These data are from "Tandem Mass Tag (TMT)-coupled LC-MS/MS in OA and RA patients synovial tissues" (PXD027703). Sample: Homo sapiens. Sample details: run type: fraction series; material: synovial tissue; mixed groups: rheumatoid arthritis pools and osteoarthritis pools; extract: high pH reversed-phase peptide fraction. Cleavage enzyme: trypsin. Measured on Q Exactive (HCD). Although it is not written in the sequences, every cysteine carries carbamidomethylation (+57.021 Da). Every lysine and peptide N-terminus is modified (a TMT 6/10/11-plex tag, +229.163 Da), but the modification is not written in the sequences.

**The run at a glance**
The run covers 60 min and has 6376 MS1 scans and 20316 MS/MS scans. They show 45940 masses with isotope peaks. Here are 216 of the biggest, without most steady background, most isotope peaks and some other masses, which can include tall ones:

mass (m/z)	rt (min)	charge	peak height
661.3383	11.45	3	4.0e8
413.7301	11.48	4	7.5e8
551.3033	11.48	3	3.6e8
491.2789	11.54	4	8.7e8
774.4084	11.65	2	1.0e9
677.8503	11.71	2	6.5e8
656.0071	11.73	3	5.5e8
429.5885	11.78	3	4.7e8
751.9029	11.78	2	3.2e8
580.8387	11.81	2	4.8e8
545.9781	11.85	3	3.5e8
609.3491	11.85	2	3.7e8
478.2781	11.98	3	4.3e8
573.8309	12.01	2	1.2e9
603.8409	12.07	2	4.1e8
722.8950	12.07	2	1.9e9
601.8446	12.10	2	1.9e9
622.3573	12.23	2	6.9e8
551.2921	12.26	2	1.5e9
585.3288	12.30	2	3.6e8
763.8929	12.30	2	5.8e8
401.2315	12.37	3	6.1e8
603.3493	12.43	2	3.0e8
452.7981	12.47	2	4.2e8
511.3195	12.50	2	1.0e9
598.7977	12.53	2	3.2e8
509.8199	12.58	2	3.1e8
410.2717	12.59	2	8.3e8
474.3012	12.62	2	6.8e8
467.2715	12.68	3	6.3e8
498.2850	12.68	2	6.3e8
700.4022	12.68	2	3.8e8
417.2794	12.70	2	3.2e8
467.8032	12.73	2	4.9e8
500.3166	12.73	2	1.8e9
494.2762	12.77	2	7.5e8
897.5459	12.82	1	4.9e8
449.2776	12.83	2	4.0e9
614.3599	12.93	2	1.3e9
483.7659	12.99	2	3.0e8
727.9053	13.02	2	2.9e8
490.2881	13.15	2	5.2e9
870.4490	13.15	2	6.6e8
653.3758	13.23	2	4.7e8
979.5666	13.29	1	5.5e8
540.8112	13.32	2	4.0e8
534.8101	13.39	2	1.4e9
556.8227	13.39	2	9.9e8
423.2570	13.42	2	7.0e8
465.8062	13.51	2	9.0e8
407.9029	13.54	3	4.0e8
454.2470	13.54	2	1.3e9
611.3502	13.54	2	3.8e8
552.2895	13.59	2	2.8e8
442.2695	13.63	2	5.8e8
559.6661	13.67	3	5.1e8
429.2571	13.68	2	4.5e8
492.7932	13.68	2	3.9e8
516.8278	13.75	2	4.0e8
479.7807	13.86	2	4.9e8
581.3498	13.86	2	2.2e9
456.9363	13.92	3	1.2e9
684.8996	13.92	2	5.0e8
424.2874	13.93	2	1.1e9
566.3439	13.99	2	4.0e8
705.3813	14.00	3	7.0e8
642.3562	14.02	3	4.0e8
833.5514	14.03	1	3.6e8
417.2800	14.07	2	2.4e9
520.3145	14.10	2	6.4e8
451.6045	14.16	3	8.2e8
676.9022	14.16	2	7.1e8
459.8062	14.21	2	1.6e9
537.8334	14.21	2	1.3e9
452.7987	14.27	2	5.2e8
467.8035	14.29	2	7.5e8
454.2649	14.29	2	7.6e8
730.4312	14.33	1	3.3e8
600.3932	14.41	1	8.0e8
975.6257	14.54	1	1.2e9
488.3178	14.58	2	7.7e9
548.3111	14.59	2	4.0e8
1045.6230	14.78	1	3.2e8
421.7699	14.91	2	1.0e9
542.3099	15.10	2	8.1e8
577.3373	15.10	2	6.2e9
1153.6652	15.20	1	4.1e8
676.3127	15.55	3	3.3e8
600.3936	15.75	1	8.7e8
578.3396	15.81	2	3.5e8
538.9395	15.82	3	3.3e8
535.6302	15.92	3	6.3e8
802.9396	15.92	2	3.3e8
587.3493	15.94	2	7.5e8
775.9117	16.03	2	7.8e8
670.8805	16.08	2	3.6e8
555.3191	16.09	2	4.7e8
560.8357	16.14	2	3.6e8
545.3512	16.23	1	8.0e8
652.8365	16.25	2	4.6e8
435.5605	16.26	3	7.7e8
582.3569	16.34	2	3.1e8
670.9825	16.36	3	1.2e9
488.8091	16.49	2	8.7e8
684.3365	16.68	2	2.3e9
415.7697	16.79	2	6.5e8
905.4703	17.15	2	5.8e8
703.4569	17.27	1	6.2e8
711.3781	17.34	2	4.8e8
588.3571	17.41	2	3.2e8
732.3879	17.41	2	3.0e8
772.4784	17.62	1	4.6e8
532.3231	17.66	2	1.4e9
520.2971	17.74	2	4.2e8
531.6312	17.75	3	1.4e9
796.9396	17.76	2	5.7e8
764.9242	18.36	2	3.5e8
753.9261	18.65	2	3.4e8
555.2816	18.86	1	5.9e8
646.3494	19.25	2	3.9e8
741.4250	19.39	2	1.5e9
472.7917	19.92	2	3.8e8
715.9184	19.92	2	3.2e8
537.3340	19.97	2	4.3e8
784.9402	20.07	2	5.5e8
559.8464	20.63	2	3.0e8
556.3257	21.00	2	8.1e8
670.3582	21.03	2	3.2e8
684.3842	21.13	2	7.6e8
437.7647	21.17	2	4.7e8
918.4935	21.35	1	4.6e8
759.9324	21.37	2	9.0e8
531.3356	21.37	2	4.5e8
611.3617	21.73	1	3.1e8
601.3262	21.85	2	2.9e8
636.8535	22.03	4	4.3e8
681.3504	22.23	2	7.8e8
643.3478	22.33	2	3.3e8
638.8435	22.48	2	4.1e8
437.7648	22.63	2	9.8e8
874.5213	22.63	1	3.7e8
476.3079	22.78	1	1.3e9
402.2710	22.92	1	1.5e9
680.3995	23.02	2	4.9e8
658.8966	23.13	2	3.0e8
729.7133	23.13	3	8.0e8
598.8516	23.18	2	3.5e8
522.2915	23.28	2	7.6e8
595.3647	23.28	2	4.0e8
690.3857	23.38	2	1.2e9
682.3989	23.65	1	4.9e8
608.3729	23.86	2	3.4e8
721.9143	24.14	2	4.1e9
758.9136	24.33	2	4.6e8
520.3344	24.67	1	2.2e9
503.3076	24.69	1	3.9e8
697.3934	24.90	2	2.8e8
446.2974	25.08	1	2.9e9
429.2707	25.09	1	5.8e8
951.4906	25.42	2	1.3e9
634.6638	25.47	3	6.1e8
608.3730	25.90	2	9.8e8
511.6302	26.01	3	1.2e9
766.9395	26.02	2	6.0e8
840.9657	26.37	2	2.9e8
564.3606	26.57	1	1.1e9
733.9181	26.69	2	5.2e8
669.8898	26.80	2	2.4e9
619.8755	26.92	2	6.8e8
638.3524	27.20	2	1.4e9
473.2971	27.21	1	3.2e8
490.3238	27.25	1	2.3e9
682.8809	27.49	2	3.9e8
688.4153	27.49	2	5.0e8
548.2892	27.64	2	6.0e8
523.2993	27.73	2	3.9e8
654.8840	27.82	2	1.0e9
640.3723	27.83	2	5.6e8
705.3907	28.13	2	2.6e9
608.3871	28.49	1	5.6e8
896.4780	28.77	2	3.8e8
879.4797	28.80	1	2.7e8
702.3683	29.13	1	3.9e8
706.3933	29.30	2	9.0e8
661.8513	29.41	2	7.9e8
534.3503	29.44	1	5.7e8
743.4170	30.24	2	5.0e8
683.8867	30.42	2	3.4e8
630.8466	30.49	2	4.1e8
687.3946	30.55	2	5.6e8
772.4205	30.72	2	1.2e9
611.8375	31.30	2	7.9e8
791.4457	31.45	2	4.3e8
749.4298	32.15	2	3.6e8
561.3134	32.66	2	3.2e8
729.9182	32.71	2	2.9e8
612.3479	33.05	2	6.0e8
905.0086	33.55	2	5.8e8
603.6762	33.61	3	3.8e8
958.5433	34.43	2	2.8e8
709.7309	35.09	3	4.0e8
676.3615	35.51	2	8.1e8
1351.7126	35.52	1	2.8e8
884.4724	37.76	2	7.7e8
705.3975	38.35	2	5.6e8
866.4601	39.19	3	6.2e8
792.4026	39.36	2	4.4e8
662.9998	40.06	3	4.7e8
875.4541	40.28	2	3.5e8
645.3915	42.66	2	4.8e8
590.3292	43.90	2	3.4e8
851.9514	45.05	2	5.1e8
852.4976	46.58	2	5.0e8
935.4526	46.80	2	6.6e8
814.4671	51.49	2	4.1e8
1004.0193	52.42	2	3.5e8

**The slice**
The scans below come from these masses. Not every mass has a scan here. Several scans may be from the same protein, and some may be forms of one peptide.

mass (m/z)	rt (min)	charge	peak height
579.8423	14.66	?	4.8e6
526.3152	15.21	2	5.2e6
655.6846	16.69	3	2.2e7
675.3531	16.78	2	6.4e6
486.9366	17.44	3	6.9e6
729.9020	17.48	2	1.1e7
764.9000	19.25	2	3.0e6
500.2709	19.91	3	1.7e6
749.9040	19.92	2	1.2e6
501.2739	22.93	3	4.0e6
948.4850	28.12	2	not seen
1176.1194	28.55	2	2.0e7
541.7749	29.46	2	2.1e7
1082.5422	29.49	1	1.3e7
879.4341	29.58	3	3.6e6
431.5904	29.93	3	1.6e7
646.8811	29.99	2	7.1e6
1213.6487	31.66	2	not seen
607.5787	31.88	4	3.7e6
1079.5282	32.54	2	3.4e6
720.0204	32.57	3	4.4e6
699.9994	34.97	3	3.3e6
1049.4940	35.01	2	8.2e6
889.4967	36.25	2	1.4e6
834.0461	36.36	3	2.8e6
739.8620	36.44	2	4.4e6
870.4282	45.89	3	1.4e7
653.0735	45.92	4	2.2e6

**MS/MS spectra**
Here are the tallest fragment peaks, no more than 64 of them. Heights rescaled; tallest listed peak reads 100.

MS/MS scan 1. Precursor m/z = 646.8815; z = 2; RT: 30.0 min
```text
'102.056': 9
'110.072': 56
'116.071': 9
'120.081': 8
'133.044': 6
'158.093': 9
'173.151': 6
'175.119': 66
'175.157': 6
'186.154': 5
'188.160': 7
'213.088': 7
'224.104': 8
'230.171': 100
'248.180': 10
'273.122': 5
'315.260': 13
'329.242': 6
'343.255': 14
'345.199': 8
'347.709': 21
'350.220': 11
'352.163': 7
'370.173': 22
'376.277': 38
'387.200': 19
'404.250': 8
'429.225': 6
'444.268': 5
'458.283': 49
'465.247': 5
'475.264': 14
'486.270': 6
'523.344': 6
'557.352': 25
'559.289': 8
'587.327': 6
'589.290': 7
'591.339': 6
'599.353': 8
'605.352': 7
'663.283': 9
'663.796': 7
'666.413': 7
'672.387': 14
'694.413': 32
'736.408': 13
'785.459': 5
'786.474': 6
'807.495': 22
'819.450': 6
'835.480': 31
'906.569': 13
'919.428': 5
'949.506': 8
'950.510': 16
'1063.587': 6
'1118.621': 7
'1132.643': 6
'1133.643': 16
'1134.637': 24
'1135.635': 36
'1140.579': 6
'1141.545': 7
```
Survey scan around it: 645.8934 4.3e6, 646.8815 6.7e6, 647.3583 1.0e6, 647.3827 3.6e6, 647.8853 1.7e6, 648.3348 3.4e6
Hits:
  IDVHLVPDR [99%]
From: Complement factor H (CFH, P08603)
Peaks accounted for: y1 175.119, y3 387.200, y4 486.270, y5 599.353, y6 736.408, y7 835.480, y8 950.510, b1 343.255, b2 458.283, b3 557.352, b4 694.413, b4^2+ 347.709, b5 807.495, b5^2+ 404.250, b6 906.569, y1-NH3 158.093, y2-NH3 273.122, y3-NH3 370.173, a1 315.260, a4 666.413, int PD 213.088, int VHL 350.220, int DVH 352.163, int DVHL 465.247, Imm-H 110.072, cleaved tag 230.171

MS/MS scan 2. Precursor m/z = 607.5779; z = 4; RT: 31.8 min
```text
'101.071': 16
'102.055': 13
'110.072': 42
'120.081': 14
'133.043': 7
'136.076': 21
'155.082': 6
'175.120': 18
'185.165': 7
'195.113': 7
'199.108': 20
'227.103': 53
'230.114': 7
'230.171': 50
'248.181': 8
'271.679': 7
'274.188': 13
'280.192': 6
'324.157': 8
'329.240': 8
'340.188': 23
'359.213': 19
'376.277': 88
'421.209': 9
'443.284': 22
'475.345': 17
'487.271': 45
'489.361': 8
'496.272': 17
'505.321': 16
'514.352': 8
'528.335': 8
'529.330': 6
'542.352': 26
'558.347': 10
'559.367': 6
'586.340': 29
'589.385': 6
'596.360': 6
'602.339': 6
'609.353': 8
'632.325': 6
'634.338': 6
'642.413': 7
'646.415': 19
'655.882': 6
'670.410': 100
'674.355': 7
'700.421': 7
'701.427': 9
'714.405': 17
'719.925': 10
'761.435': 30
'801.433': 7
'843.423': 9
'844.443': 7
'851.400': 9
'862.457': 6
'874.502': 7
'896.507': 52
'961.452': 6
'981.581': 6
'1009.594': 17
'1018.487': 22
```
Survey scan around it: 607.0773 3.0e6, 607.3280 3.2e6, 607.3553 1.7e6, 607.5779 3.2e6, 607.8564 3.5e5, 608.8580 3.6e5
Hits:
  EQVQSCGPPPELLN[+0.9840]GNVK at M+2 [90%]
From: Complement factor H (CFH, P08603)
Peaks accounted for: y1 376.277, y2 475.345, y3 589.385, y4 646.415, y5 761.435, y10^2+ 655.882, b1 359.213, b2 487.271, b3 586.340, b4 714.405, b5 801.433, b6 961.452, b7 1018.487, a3 558.347, int PPE 324.157, int PEL 340.188, int PPPE 421.209, Imm-Q 101.071, Imm-E 102.055, Imm-C(cam) 133.043, cleaved tag 230.171

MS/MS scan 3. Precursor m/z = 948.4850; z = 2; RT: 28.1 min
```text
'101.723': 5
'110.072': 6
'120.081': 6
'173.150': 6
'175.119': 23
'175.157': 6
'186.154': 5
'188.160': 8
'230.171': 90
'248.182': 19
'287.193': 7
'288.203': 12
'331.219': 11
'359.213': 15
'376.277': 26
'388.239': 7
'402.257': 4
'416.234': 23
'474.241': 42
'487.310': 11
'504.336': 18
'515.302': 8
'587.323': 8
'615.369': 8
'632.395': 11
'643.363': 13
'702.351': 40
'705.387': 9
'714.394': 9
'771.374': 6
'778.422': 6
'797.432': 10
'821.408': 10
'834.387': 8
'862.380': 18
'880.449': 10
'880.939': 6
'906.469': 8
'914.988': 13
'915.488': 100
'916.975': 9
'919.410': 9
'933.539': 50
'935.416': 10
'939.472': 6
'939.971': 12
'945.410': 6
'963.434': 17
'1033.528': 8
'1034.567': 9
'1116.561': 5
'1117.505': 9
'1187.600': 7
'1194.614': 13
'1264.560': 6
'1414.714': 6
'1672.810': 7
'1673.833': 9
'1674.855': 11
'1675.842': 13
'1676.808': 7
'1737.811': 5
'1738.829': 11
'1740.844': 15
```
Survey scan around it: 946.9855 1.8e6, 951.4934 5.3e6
Hits:
  EDLDCTPGFQQK [99%]
From: Cadherin-13 (CDH13, P55290)
Peaks accounted for: y1 376.277, y2 504.336, y3 632.395, y6 933.539, y8 1194.614, b1 359.213, b2 474.241, b3 587.323, b4 702.351, b5 862.380, b6 963.434, b8 1117.505, b9 1264.560, y2-NH3 487.310, y3-NH3 615.369, b6-H2O 945.410, a1 331.219, a5 834.387, precursor-H2O^2+ 939.472, precursor-NH3^2+ 939.971, Imm-F 120.081, cleaved tag 230.171

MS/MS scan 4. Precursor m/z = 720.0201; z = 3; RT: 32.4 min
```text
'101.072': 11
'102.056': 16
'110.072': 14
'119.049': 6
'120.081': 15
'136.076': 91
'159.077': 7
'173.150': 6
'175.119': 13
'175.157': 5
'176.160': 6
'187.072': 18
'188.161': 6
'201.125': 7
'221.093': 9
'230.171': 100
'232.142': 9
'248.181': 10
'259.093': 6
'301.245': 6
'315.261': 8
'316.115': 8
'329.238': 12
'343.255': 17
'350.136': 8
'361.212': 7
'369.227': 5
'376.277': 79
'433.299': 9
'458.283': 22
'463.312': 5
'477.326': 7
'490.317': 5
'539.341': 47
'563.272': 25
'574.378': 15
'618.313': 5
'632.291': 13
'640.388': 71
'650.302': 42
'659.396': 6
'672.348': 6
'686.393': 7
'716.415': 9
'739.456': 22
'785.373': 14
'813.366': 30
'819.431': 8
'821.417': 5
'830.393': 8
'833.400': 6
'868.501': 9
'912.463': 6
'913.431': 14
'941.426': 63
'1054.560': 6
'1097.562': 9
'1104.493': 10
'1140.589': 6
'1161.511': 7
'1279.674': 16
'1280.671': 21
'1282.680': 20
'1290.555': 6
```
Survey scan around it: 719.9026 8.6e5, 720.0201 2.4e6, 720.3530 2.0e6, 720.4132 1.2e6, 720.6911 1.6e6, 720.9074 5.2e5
Hits:
  MSDSYQYGEEVTYK [99%]
From: Complement factor H (CFH, P08603)
Peaks accounted for: y1 376.277, y2 539.341, y3 640.388, y4 739.456, y5 868.501, y7 1054.560, b1 361.212, b3 563.272, b4 650.302, b5 813.366, b6 941.426, b7 1104.493, b8 1161.511, b9 1290.555, b4-H2O 632.291, a5 785.373, a6 913.431, int GE-CO 159.077, int GE 187.072, int VT 201.125, int YG 221.093, int EE 259.093, int GEE 316.115, int YGE 350.136, Imm-Q 101.072, Imm-E 102.056, Imm-Y 136.076, cleaved tag 230.171

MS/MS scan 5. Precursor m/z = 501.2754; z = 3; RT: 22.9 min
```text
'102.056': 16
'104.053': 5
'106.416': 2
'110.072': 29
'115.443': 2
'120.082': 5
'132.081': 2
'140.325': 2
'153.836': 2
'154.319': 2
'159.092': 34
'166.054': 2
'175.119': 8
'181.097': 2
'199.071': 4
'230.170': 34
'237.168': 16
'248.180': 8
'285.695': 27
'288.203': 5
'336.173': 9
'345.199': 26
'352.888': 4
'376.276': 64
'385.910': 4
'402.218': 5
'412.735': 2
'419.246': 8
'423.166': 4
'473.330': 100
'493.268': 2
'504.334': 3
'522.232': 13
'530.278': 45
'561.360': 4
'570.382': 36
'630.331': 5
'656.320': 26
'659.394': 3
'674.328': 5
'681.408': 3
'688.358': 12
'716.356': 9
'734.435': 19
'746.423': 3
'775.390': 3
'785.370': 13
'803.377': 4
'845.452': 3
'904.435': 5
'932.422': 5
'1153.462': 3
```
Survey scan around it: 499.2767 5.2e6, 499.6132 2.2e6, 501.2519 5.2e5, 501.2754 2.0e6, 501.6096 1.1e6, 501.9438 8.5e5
Hits:
  N[+0.9840]GQWSEPPK [99%]
From: Complement factor H (CFH, P08603) (or a close relative)
Peaks accounted for: y1 376.276, y2 473.330, y2^2+ 237.168, y3 570.382, y3^2+ 285.695, b1 345.199, b2 402.218, b3 530.278, b4 716.356, b6 932.422, y4-H2O 681.408, b5-H2O 785.370, a4 688.358, a6 904.435, Imm-E 102.056, Imm-W 159.092, cleaved tag 230.170

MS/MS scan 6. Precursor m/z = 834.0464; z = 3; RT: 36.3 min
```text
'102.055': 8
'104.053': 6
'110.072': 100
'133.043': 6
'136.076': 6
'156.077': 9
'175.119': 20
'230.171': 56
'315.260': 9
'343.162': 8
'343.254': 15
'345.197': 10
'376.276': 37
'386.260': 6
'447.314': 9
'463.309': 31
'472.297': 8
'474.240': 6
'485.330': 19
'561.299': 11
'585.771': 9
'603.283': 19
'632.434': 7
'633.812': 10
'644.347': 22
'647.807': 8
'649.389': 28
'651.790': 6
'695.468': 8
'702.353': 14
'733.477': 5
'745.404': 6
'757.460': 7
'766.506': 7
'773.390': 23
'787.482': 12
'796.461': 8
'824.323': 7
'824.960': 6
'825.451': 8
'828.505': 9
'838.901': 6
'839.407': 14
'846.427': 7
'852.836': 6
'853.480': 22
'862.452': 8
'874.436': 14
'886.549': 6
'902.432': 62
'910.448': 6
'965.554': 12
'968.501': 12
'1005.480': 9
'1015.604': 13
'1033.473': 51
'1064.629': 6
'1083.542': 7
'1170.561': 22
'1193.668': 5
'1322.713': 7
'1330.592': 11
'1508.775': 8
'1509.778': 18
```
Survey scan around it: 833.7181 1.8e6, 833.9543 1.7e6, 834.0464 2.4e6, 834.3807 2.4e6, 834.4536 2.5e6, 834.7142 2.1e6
Hits:
  IEGDEEMHCSDDGFWSK [99%]
From: Complement factor H (CFH, P08603)
Peaks accounted for: y1 376.276, y2 463.309, y3 649.389, y4 796.461, y5 853.480, y6 968.501, y7 1083.542, y8 1170.561, y9 1330.592, b1 343.254, b2 472.297, b4 644.347, b5 773.390, b6 902.432, b7 1033.473, b8^2+ 585.771, b12^2+ 824.323, b13^2+ 852.836, a1 315.260, a6 874.436, a7 1005.480, Imm-E 102.055, Imm-M 104.053, Imm-H 110.072, Imm-C(cam) 133.043, cleaved tag 230.171

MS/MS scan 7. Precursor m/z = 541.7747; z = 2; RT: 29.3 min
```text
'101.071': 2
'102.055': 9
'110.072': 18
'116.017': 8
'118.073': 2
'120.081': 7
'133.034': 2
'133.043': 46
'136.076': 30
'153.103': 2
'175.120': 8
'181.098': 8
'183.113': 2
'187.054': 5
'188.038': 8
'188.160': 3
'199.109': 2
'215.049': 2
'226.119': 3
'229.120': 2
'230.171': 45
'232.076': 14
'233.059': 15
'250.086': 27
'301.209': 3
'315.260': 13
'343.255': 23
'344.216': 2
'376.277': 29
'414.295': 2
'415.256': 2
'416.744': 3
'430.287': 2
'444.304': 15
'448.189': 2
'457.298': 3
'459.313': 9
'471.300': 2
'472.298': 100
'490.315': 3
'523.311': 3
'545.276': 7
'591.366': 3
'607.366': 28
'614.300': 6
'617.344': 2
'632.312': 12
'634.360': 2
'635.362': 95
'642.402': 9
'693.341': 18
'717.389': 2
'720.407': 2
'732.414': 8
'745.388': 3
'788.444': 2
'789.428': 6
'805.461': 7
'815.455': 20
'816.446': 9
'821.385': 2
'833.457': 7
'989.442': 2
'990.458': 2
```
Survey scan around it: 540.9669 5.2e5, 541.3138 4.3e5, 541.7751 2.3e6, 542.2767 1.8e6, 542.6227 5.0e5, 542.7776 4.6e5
Hits:
  LEYPTCA [90%]
From: Complement factor H (CFH, P08603) (or a close relative)
Peaks accounted for: y2 250.086, y4 448.189, b1 343.255, b2 472.298, b3 635.362, b4 732.414, b5 833.457, y2-H2O 232.076, b5-H2O 815.455, a1 315.260, a2 444.304, a3 607.366, int PT-H2O 181.098, int PT 199.109, Imm-E 102.055, Imm-C(cam) 133.043, Imm-Y 136.076, cleaved tag 230.171

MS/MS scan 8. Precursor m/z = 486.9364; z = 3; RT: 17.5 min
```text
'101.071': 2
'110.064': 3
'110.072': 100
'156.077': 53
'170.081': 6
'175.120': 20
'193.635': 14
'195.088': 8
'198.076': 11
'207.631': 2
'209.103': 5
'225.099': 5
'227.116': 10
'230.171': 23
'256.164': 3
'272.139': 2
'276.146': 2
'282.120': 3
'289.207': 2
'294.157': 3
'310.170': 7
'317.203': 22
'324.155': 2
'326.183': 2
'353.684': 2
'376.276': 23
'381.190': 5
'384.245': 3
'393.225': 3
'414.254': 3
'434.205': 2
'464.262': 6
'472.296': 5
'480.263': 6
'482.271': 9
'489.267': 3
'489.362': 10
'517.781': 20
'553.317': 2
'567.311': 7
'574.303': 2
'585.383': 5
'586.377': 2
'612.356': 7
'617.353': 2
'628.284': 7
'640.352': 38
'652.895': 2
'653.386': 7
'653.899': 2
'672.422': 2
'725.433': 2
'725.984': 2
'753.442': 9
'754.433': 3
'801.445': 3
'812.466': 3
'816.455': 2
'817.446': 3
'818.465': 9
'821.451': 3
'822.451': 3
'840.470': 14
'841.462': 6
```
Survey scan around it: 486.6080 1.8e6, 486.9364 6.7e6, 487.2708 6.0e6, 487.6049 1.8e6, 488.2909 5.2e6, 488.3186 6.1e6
Hits:
  SPPEISHGVVAH [99%]
From: Complement factor H (CFH, P08603)
Peaks accounted for: y1 156.077, y2 227.116, y3 326.183, y5 482.271, y6^2+ 310.170, y7^2+ 353.684, b1 317.203, b2 414.254, b4 640.352, b5 753.442, b6 840.470, b7^2+ 489.267, b8^2+ 517.781, b9^2+ 567.311, y2-H2O 209.103, y8-H2O 801.445, b6-H2O 822.451, b7-H2O^2+ 480.263, a1 289.207, a4 612.356, int HG 195.088, int SH 225.099, int GVV 256.164, int SHG 282.120, int HGV 294.157, int PPE 324.155, int SHGV 381.190, int HGVV 393.225, Imm-H 110.072, cleaved tag 230.171

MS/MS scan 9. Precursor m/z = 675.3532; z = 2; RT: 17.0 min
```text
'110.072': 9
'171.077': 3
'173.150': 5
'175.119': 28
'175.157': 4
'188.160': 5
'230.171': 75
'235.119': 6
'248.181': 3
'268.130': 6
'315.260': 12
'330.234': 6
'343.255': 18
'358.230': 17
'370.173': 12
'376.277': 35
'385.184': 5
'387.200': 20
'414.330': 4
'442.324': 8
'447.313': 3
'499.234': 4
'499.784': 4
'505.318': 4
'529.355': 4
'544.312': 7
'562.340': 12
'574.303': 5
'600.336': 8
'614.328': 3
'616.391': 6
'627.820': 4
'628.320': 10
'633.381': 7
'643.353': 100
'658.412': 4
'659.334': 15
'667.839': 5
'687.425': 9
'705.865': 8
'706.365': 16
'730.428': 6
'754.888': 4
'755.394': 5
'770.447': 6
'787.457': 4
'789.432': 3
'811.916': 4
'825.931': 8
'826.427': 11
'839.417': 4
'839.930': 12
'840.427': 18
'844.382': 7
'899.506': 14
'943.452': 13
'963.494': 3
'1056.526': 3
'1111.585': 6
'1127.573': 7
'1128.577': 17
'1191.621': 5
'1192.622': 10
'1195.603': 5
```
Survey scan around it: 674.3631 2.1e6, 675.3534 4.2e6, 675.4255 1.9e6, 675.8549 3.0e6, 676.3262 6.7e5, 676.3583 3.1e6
Hits:
  IVSSAM[+15.9949]EPDR [99%]
From: Complement factor H (CFH, P08603)
Peaks accounted for: y1 175.119, y3 387.200, b1 343.255, b2 442.324, b3 529.355, b4 616.391, b5 687.425, y3-NH3 370.173, y8-CH4SO 844.382, y9-CH4SO 943.452, b7-CH4SO 899.506, b9-CH4SO 1111.585, a1 315.260, a2 414.330, precursor-CH4SO^2+ 643.353, cleaved tag 230.171

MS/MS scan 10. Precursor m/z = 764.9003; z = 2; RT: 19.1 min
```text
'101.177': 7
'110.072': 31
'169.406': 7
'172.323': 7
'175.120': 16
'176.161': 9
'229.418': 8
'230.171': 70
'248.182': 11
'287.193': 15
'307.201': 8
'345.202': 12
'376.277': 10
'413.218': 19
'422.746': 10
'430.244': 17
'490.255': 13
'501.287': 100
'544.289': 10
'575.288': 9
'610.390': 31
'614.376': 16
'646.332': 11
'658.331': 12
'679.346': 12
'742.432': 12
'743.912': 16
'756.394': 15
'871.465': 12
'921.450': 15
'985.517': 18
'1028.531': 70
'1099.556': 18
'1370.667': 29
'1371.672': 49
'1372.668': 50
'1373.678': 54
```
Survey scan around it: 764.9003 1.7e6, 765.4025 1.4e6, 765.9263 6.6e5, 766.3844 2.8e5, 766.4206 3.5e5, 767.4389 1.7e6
Hits:
  GVDLQENNPASR [99%]
From: Ras-related protein Rab-5C (RAB5C, P51148)
Peaks accounted for: y1 175.120, y4 430.244, y5 544.289, y6 658.331, y9 1028.531, b1 287.193, b3 501.287, b4 614.376, b5 742.432, b6 871.465, b7 985.517, b8 1099.556, y4-NH3 413.218, precursor-NH3^2+ 756.394, cleaved tag 230.171

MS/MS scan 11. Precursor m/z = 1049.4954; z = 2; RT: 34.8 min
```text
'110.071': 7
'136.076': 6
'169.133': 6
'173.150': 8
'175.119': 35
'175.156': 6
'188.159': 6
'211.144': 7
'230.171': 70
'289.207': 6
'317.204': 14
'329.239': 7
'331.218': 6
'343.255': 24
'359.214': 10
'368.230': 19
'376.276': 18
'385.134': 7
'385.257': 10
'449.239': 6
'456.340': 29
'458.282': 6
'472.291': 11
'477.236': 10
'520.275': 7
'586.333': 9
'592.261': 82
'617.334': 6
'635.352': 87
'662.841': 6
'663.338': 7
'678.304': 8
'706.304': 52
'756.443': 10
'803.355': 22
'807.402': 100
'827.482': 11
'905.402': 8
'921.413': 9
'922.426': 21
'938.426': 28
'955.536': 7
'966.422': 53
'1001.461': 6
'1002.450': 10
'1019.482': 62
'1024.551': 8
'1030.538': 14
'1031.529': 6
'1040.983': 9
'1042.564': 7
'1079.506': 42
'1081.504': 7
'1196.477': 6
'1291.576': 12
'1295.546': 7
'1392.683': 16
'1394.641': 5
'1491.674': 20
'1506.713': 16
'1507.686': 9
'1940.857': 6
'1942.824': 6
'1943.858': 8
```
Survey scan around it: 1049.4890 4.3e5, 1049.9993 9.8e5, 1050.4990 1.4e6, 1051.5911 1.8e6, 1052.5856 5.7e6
Hits:
  SCDNPYIPN[+0.9840]GDYSPLR [99%]
From: Complement factor H (CFH, P08603)
Peaks accounted for: y1 175.119, y3 385.257, y4 472.291, y5 635.352, y7 807.402, y8 922.426, y9 1019.482, y12 1392.683, b1 317.204, b2 477.236, b3 592.261, b4 706.304, b5 803.355, b6 966.422, b7 1079.506, b9 1291.576, y3-NH3 368.230, y8-NH3 905.402, y9-NH3 1002.450, a1 289.207, a2 449.239, a6 938.426, precursor-NH3^2+ 1040.983, int IP 211.144, int PN[+0.9840]GD 385.134, Imm-Y 136.076, cleaved tag 230.171

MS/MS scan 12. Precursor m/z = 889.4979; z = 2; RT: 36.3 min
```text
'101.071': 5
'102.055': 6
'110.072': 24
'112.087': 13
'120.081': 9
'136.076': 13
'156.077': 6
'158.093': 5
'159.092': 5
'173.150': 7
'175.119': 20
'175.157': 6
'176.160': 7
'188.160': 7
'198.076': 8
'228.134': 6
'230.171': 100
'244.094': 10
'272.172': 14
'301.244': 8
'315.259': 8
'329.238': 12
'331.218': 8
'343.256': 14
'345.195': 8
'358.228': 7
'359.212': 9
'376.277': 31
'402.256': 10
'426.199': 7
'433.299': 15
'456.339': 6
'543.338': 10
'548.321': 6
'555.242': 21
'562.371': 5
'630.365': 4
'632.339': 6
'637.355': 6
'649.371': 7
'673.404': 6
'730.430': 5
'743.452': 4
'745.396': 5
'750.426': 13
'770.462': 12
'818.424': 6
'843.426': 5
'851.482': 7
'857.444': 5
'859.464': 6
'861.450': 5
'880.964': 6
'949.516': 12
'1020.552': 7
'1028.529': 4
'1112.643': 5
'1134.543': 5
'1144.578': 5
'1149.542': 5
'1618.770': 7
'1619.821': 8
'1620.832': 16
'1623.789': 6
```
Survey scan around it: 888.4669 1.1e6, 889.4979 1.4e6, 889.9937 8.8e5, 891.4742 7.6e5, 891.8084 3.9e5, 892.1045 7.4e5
Hits:
  LIQEGEEITCK [80%]
From: Complement factor H (CFH, P08603), if the peptide is right
Peaks accounted for: y1 376.277, y3 637.355, b1 343.256, b2 456.339, b5 770.462, a1 315.259, Imm-Q 101.071, Imm-E 102.055, cleaved tag 230.171

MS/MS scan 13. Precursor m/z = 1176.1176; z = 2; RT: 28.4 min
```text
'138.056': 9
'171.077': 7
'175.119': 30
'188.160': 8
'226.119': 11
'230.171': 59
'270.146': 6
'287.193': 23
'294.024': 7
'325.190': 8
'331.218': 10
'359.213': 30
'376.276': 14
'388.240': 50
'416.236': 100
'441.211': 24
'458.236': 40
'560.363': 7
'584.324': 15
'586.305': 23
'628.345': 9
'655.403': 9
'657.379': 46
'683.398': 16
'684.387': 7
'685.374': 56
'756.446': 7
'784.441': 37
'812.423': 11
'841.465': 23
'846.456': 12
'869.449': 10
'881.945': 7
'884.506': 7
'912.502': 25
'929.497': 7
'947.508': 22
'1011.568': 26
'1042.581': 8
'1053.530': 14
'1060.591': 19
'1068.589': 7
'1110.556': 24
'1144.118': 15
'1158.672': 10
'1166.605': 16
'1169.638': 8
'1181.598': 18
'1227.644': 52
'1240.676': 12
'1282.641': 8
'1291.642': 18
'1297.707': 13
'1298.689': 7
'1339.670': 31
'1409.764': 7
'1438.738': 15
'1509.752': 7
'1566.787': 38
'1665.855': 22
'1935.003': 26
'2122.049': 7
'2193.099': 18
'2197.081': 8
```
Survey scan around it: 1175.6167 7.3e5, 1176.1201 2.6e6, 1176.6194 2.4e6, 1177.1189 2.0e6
Hits:
  EPQVYTLPPSQEEM[+15.9949]TK [90%]
From: Immunoglobulin heavy constant gamma 4 (IGHG4, P01861)
Peaks accounted for: y1 376.276, y9 1291.642, b1 359.213, b3 584.324, b4 683.398, b5 846.456, b6 947.508, b7 1060.591, y3-CH4SO 560.363, y9-CH4SO 1227.644, b6-H2O 929.497, b7-H2O 1042.581, a1 331.218, a4 655.403, precursor-CH4SO^2+ 1144.118, cleaved tag 230.171

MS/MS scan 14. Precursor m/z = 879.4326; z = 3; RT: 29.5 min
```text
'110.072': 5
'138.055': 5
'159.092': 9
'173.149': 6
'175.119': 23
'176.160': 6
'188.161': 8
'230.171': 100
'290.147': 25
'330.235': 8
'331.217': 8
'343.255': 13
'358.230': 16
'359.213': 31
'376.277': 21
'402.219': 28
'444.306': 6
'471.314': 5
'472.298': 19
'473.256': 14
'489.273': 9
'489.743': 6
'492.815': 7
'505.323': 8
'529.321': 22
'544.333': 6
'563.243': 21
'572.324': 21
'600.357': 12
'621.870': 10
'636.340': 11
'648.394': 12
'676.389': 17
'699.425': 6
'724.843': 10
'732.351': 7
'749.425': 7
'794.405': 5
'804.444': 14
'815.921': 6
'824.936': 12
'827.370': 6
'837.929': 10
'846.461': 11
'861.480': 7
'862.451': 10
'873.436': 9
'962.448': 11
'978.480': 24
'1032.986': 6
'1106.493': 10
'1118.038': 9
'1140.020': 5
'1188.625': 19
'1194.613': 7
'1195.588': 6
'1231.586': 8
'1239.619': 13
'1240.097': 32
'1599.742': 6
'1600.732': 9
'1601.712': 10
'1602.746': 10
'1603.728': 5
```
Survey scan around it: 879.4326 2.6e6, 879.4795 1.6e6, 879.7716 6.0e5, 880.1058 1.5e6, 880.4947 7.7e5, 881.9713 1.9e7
Hits:
  GDAVCTESGWRPLPSCEEK [99%]
From: Complement factor H (CFH, P08603)
Peaks accounted for: y1 376.277, y2 505.323, y4 794.405, y6 978.480, y6^2+ 489.743, y8 1188.625, y12^2+ 837.929, y15^2+ 1032.986, y17^2+ 1118.038, b2 402.219, b3 473.256, b4 572.324, b5 732.351, b7 962.448, b9 1106.493, b11^2+ 724.843, a4 544.333, precursor-H2O^3+ 873.436, Imm-W 159.092, cleaved tag 230.171

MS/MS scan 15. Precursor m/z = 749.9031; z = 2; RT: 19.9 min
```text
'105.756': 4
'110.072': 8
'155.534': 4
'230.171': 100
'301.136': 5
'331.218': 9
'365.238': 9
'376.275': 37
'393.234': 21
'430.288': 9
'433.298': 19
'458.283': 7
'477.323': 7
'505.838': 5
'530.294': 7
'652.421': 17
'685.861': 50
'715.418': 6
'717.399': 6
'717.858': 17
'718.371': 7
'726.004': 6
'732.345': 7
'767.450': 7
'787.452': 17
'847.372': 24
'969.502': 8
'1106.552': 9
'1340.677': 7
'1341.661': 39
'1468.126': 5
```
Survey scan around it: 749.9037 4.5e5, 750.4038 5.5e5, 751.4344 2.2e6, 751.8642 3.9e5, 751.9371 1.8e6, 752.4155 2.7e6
Hits:
  YHSDDYIK [99%]
From: Histone deacetylase 1 (HDAC1, Q13547)
Peaks accounted for: y1 376.275, y3 652.421, y4 767.450, y6 969.502, y7 1106.552, b1 393.234, b2 530.294, b4 732.345, b5 847.372, a1 365.238, Imm-H 110.072, cleaved tag 230.171

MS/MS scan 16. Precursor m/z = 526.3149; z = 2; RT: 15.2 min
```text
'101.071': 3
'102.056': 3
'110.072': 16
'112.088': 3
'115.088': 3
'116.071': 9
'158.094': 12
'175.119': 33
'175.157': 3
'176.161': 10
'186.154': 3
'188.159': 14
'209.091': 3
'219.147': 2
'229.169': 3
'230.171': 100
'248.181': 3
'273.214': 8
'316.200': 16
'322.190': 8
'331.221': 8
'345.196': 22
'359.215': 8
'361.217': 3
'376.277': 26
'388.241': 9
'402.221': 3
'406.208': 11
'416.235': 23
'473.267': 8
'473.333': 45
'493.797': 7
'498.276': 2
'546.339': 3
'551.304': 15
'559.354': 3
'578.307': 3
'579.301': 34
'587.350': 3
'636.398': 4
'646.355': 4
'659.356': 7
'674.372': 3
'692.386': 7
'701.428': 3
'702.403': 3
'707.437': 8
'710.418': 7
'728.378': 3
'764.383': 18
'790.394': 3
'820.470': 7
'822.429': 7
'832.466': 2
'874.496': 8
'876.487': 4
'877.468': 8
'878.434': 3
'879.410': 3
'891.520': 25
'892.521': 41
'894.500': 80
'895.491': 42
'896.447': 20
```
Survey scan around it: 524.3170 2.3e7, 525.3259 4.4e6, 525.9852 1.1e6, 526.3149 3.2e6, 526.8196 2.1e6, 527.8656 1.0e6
Hits: no reliable match

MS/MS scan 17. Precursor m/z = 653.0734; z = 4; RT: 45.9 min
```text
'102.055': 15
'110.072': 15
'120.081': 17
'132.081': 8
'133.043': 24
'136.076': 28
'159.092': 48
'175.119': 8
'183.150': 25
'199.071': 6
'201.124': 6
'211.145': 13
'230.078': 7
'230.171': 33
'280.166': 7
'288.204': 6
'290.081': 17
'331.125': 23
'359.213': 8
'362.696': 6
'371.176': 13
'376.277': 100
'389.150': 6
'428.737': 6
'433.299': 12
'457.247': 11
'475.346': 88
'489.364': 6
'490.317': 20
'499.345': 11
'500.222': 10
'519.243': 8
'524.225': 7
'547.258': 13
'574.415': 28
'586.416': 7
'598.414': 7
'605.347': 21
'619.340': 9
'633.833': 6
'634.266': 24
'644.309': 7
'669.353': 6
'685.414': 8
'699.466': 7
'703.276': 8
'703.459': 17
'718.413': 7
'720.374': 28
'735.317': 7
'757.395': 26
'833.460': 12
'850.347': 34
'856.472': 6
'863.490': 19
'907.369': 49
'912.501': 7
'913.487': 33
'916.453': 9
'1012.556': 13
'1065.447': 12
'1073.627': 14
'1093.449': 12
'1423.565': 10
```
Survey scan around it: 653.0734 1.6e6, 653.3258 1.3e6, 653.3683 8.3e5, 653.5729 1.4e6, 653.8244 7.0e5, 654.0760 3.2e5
Hits:
  ECDTDGWTNDIPICEVVK [99%]
From: Complement factor H (CFH, P08603)
Peaks accounted for: y1 376.277, y2 475.346, y3 574.415, y4 703.459, y5 863.490, y7 1073.627, b1 359.213, b2 519.243, b3 634.266, b4 735.317, b5 850.347, b6 907.369, b7 1093.449, b10 1423.565, a7 1065.447, int IP-CO 183.150, int IP 211.145, int ND 230.078, int CE 290.081, int TND 331.125, int PIC 371.176, int CEV 389.150, int PICE 500.222, Imm-E 102.055, Imm-C(cam) 133.043, Imm-W 159.092, cleaved tag 230.171

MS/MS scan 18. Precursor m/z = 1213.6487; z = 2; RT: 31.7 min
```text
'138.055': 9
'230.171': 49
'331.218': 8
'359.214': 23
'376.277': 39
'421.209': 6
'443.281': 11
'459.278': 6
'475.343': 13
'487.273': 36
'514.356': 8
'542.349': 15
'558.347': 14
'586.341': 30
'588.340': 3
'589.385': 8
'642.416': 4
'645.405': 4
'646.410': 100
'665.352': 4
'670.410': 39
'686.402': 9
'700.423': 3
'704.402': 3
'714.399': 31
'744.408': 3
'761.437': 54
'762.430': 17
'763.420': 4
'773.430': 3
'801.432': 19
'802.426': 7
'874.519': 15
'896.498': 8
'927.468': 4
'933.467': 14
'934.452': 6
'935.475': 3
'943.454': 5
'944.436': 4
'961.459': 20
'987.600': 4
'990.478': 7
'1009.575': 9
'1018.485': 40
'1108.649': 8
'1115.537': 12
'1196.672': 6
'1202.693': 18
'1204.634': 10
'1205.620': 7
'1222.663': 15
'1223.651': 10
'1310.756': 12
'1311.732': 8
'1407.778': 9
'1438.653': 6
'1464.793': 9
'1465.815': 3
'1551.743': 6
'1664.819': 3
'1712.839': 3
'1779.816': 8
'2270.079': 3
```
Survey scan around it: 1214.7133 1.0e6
Hits:
  EQVQSCGPPPELLN[+0.9840]GNVK at M+1 [90%]
From: Complement factor H (CFH, P08603)
Peaks accounted for: y1 376.277, y2 475.343, y3 589.385, y4 646.410, y5 761.437, y6 874.519, y7 987.600, y10 1310.756, y11^2+ 704.402, b1 359.214, b2 487.273, b3 586.341, b4 714.399, b5 801.432, b6 961.459, b7 1018.485, b8 1115.537, y5-NH3 744.408, y9-NH3 1196.672, b6-H2O 943.454, b6-NH3 944.436, a1 331.218, a2 459.278, a3 558.347, a4 686.402, a6 933.467, precursor-NH3^2+ 1204.634, int PPPE 421.209, int PPELLN[+0.9840] 665.352, cleaved tag 230.171

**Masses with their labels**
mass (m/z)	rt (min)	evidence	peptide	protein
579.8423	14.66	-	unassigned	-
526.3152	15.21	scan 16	unassigned	-
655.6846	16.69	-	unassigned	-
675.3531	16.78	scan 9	IVSSAM[+15.9949]EPDR	CFH
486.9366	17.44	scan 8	SPPEISHGVVAH	CFH
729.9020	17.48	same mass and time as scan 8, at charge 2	SPPEISHGVVAH	CFH
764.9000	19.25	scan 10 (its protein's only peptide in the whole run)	GVDLQENNPASR	RAB5C (rests on one peptide)
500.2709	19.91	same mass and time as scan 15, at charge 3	YHSDDYIK	HDAC1
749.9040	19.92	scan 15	YHSDDYIK	HDAC1
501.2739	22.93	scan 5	N[+0.9840]GQWSEPPK	CFH (or a close relative)
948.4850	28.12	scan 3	EDLDCTPGFQQK	CDH13
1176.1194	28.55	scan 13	EPQVYTLPPSQEEM[+15.9949]TK	IGHG4
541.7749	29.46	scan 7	LEYPTCA	CFH (or a close relative)
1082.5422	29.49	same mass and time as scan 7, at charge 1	LEYPTCA	CFH (or a close relative)
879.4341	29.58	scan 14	GDAVCTESGWRPLPSCEEK	CFH
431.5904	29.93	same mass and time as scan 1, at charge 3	IDVHLVPDR	CFH
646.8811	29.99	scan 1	IDVHLVPDR	CFH
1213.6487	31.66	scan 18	EQVQSCGPPPELLN[+0.9840]GNVK at M+1	CFH
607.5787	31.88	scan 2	EQVQSCGPPPELLN[+0.9840]GNVK at M+2	CFH
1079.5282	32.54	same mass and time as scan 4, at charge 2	MSDSYQYGEEVTYK	CFH
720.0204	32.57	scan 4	MSDSYQYGEEVTYK	CFH
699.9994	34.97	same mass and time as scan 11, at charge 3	SCDNPYIPN[+0.9840]GDYSPLR	CFH
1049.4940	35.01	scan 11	SCDNPYIPN[+0.9840]GDYSPLR	CFH
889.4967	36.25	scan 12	LIQEGEEITCK (uncertain)	CFH, if the peptide is right
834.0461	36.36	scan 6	IEGDEEMHCSDDGFWSK	CFH
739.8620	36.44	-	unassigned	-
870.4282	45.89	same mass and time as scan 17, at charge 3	ECDTDGWTNDIPICEVVK	CFH
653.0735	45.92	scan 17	ECDTDGWTNDIPICEVVK	CFH

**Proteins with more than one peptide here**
- Scans 1, 2, 4, 5, 6, 7, 8, 9, 11, 14, 17 and 18: 11 peptides of Complement factor H (CFH, P08603). These scans cover residues 128-145, 157-166, 184-200, 247-281, 574-582, 625-642, 933-958, 1154-1162 and 1223-1229 of its 1231 residues. 2 of the peptides could also come from a close relative. Scan 12 may belong here too.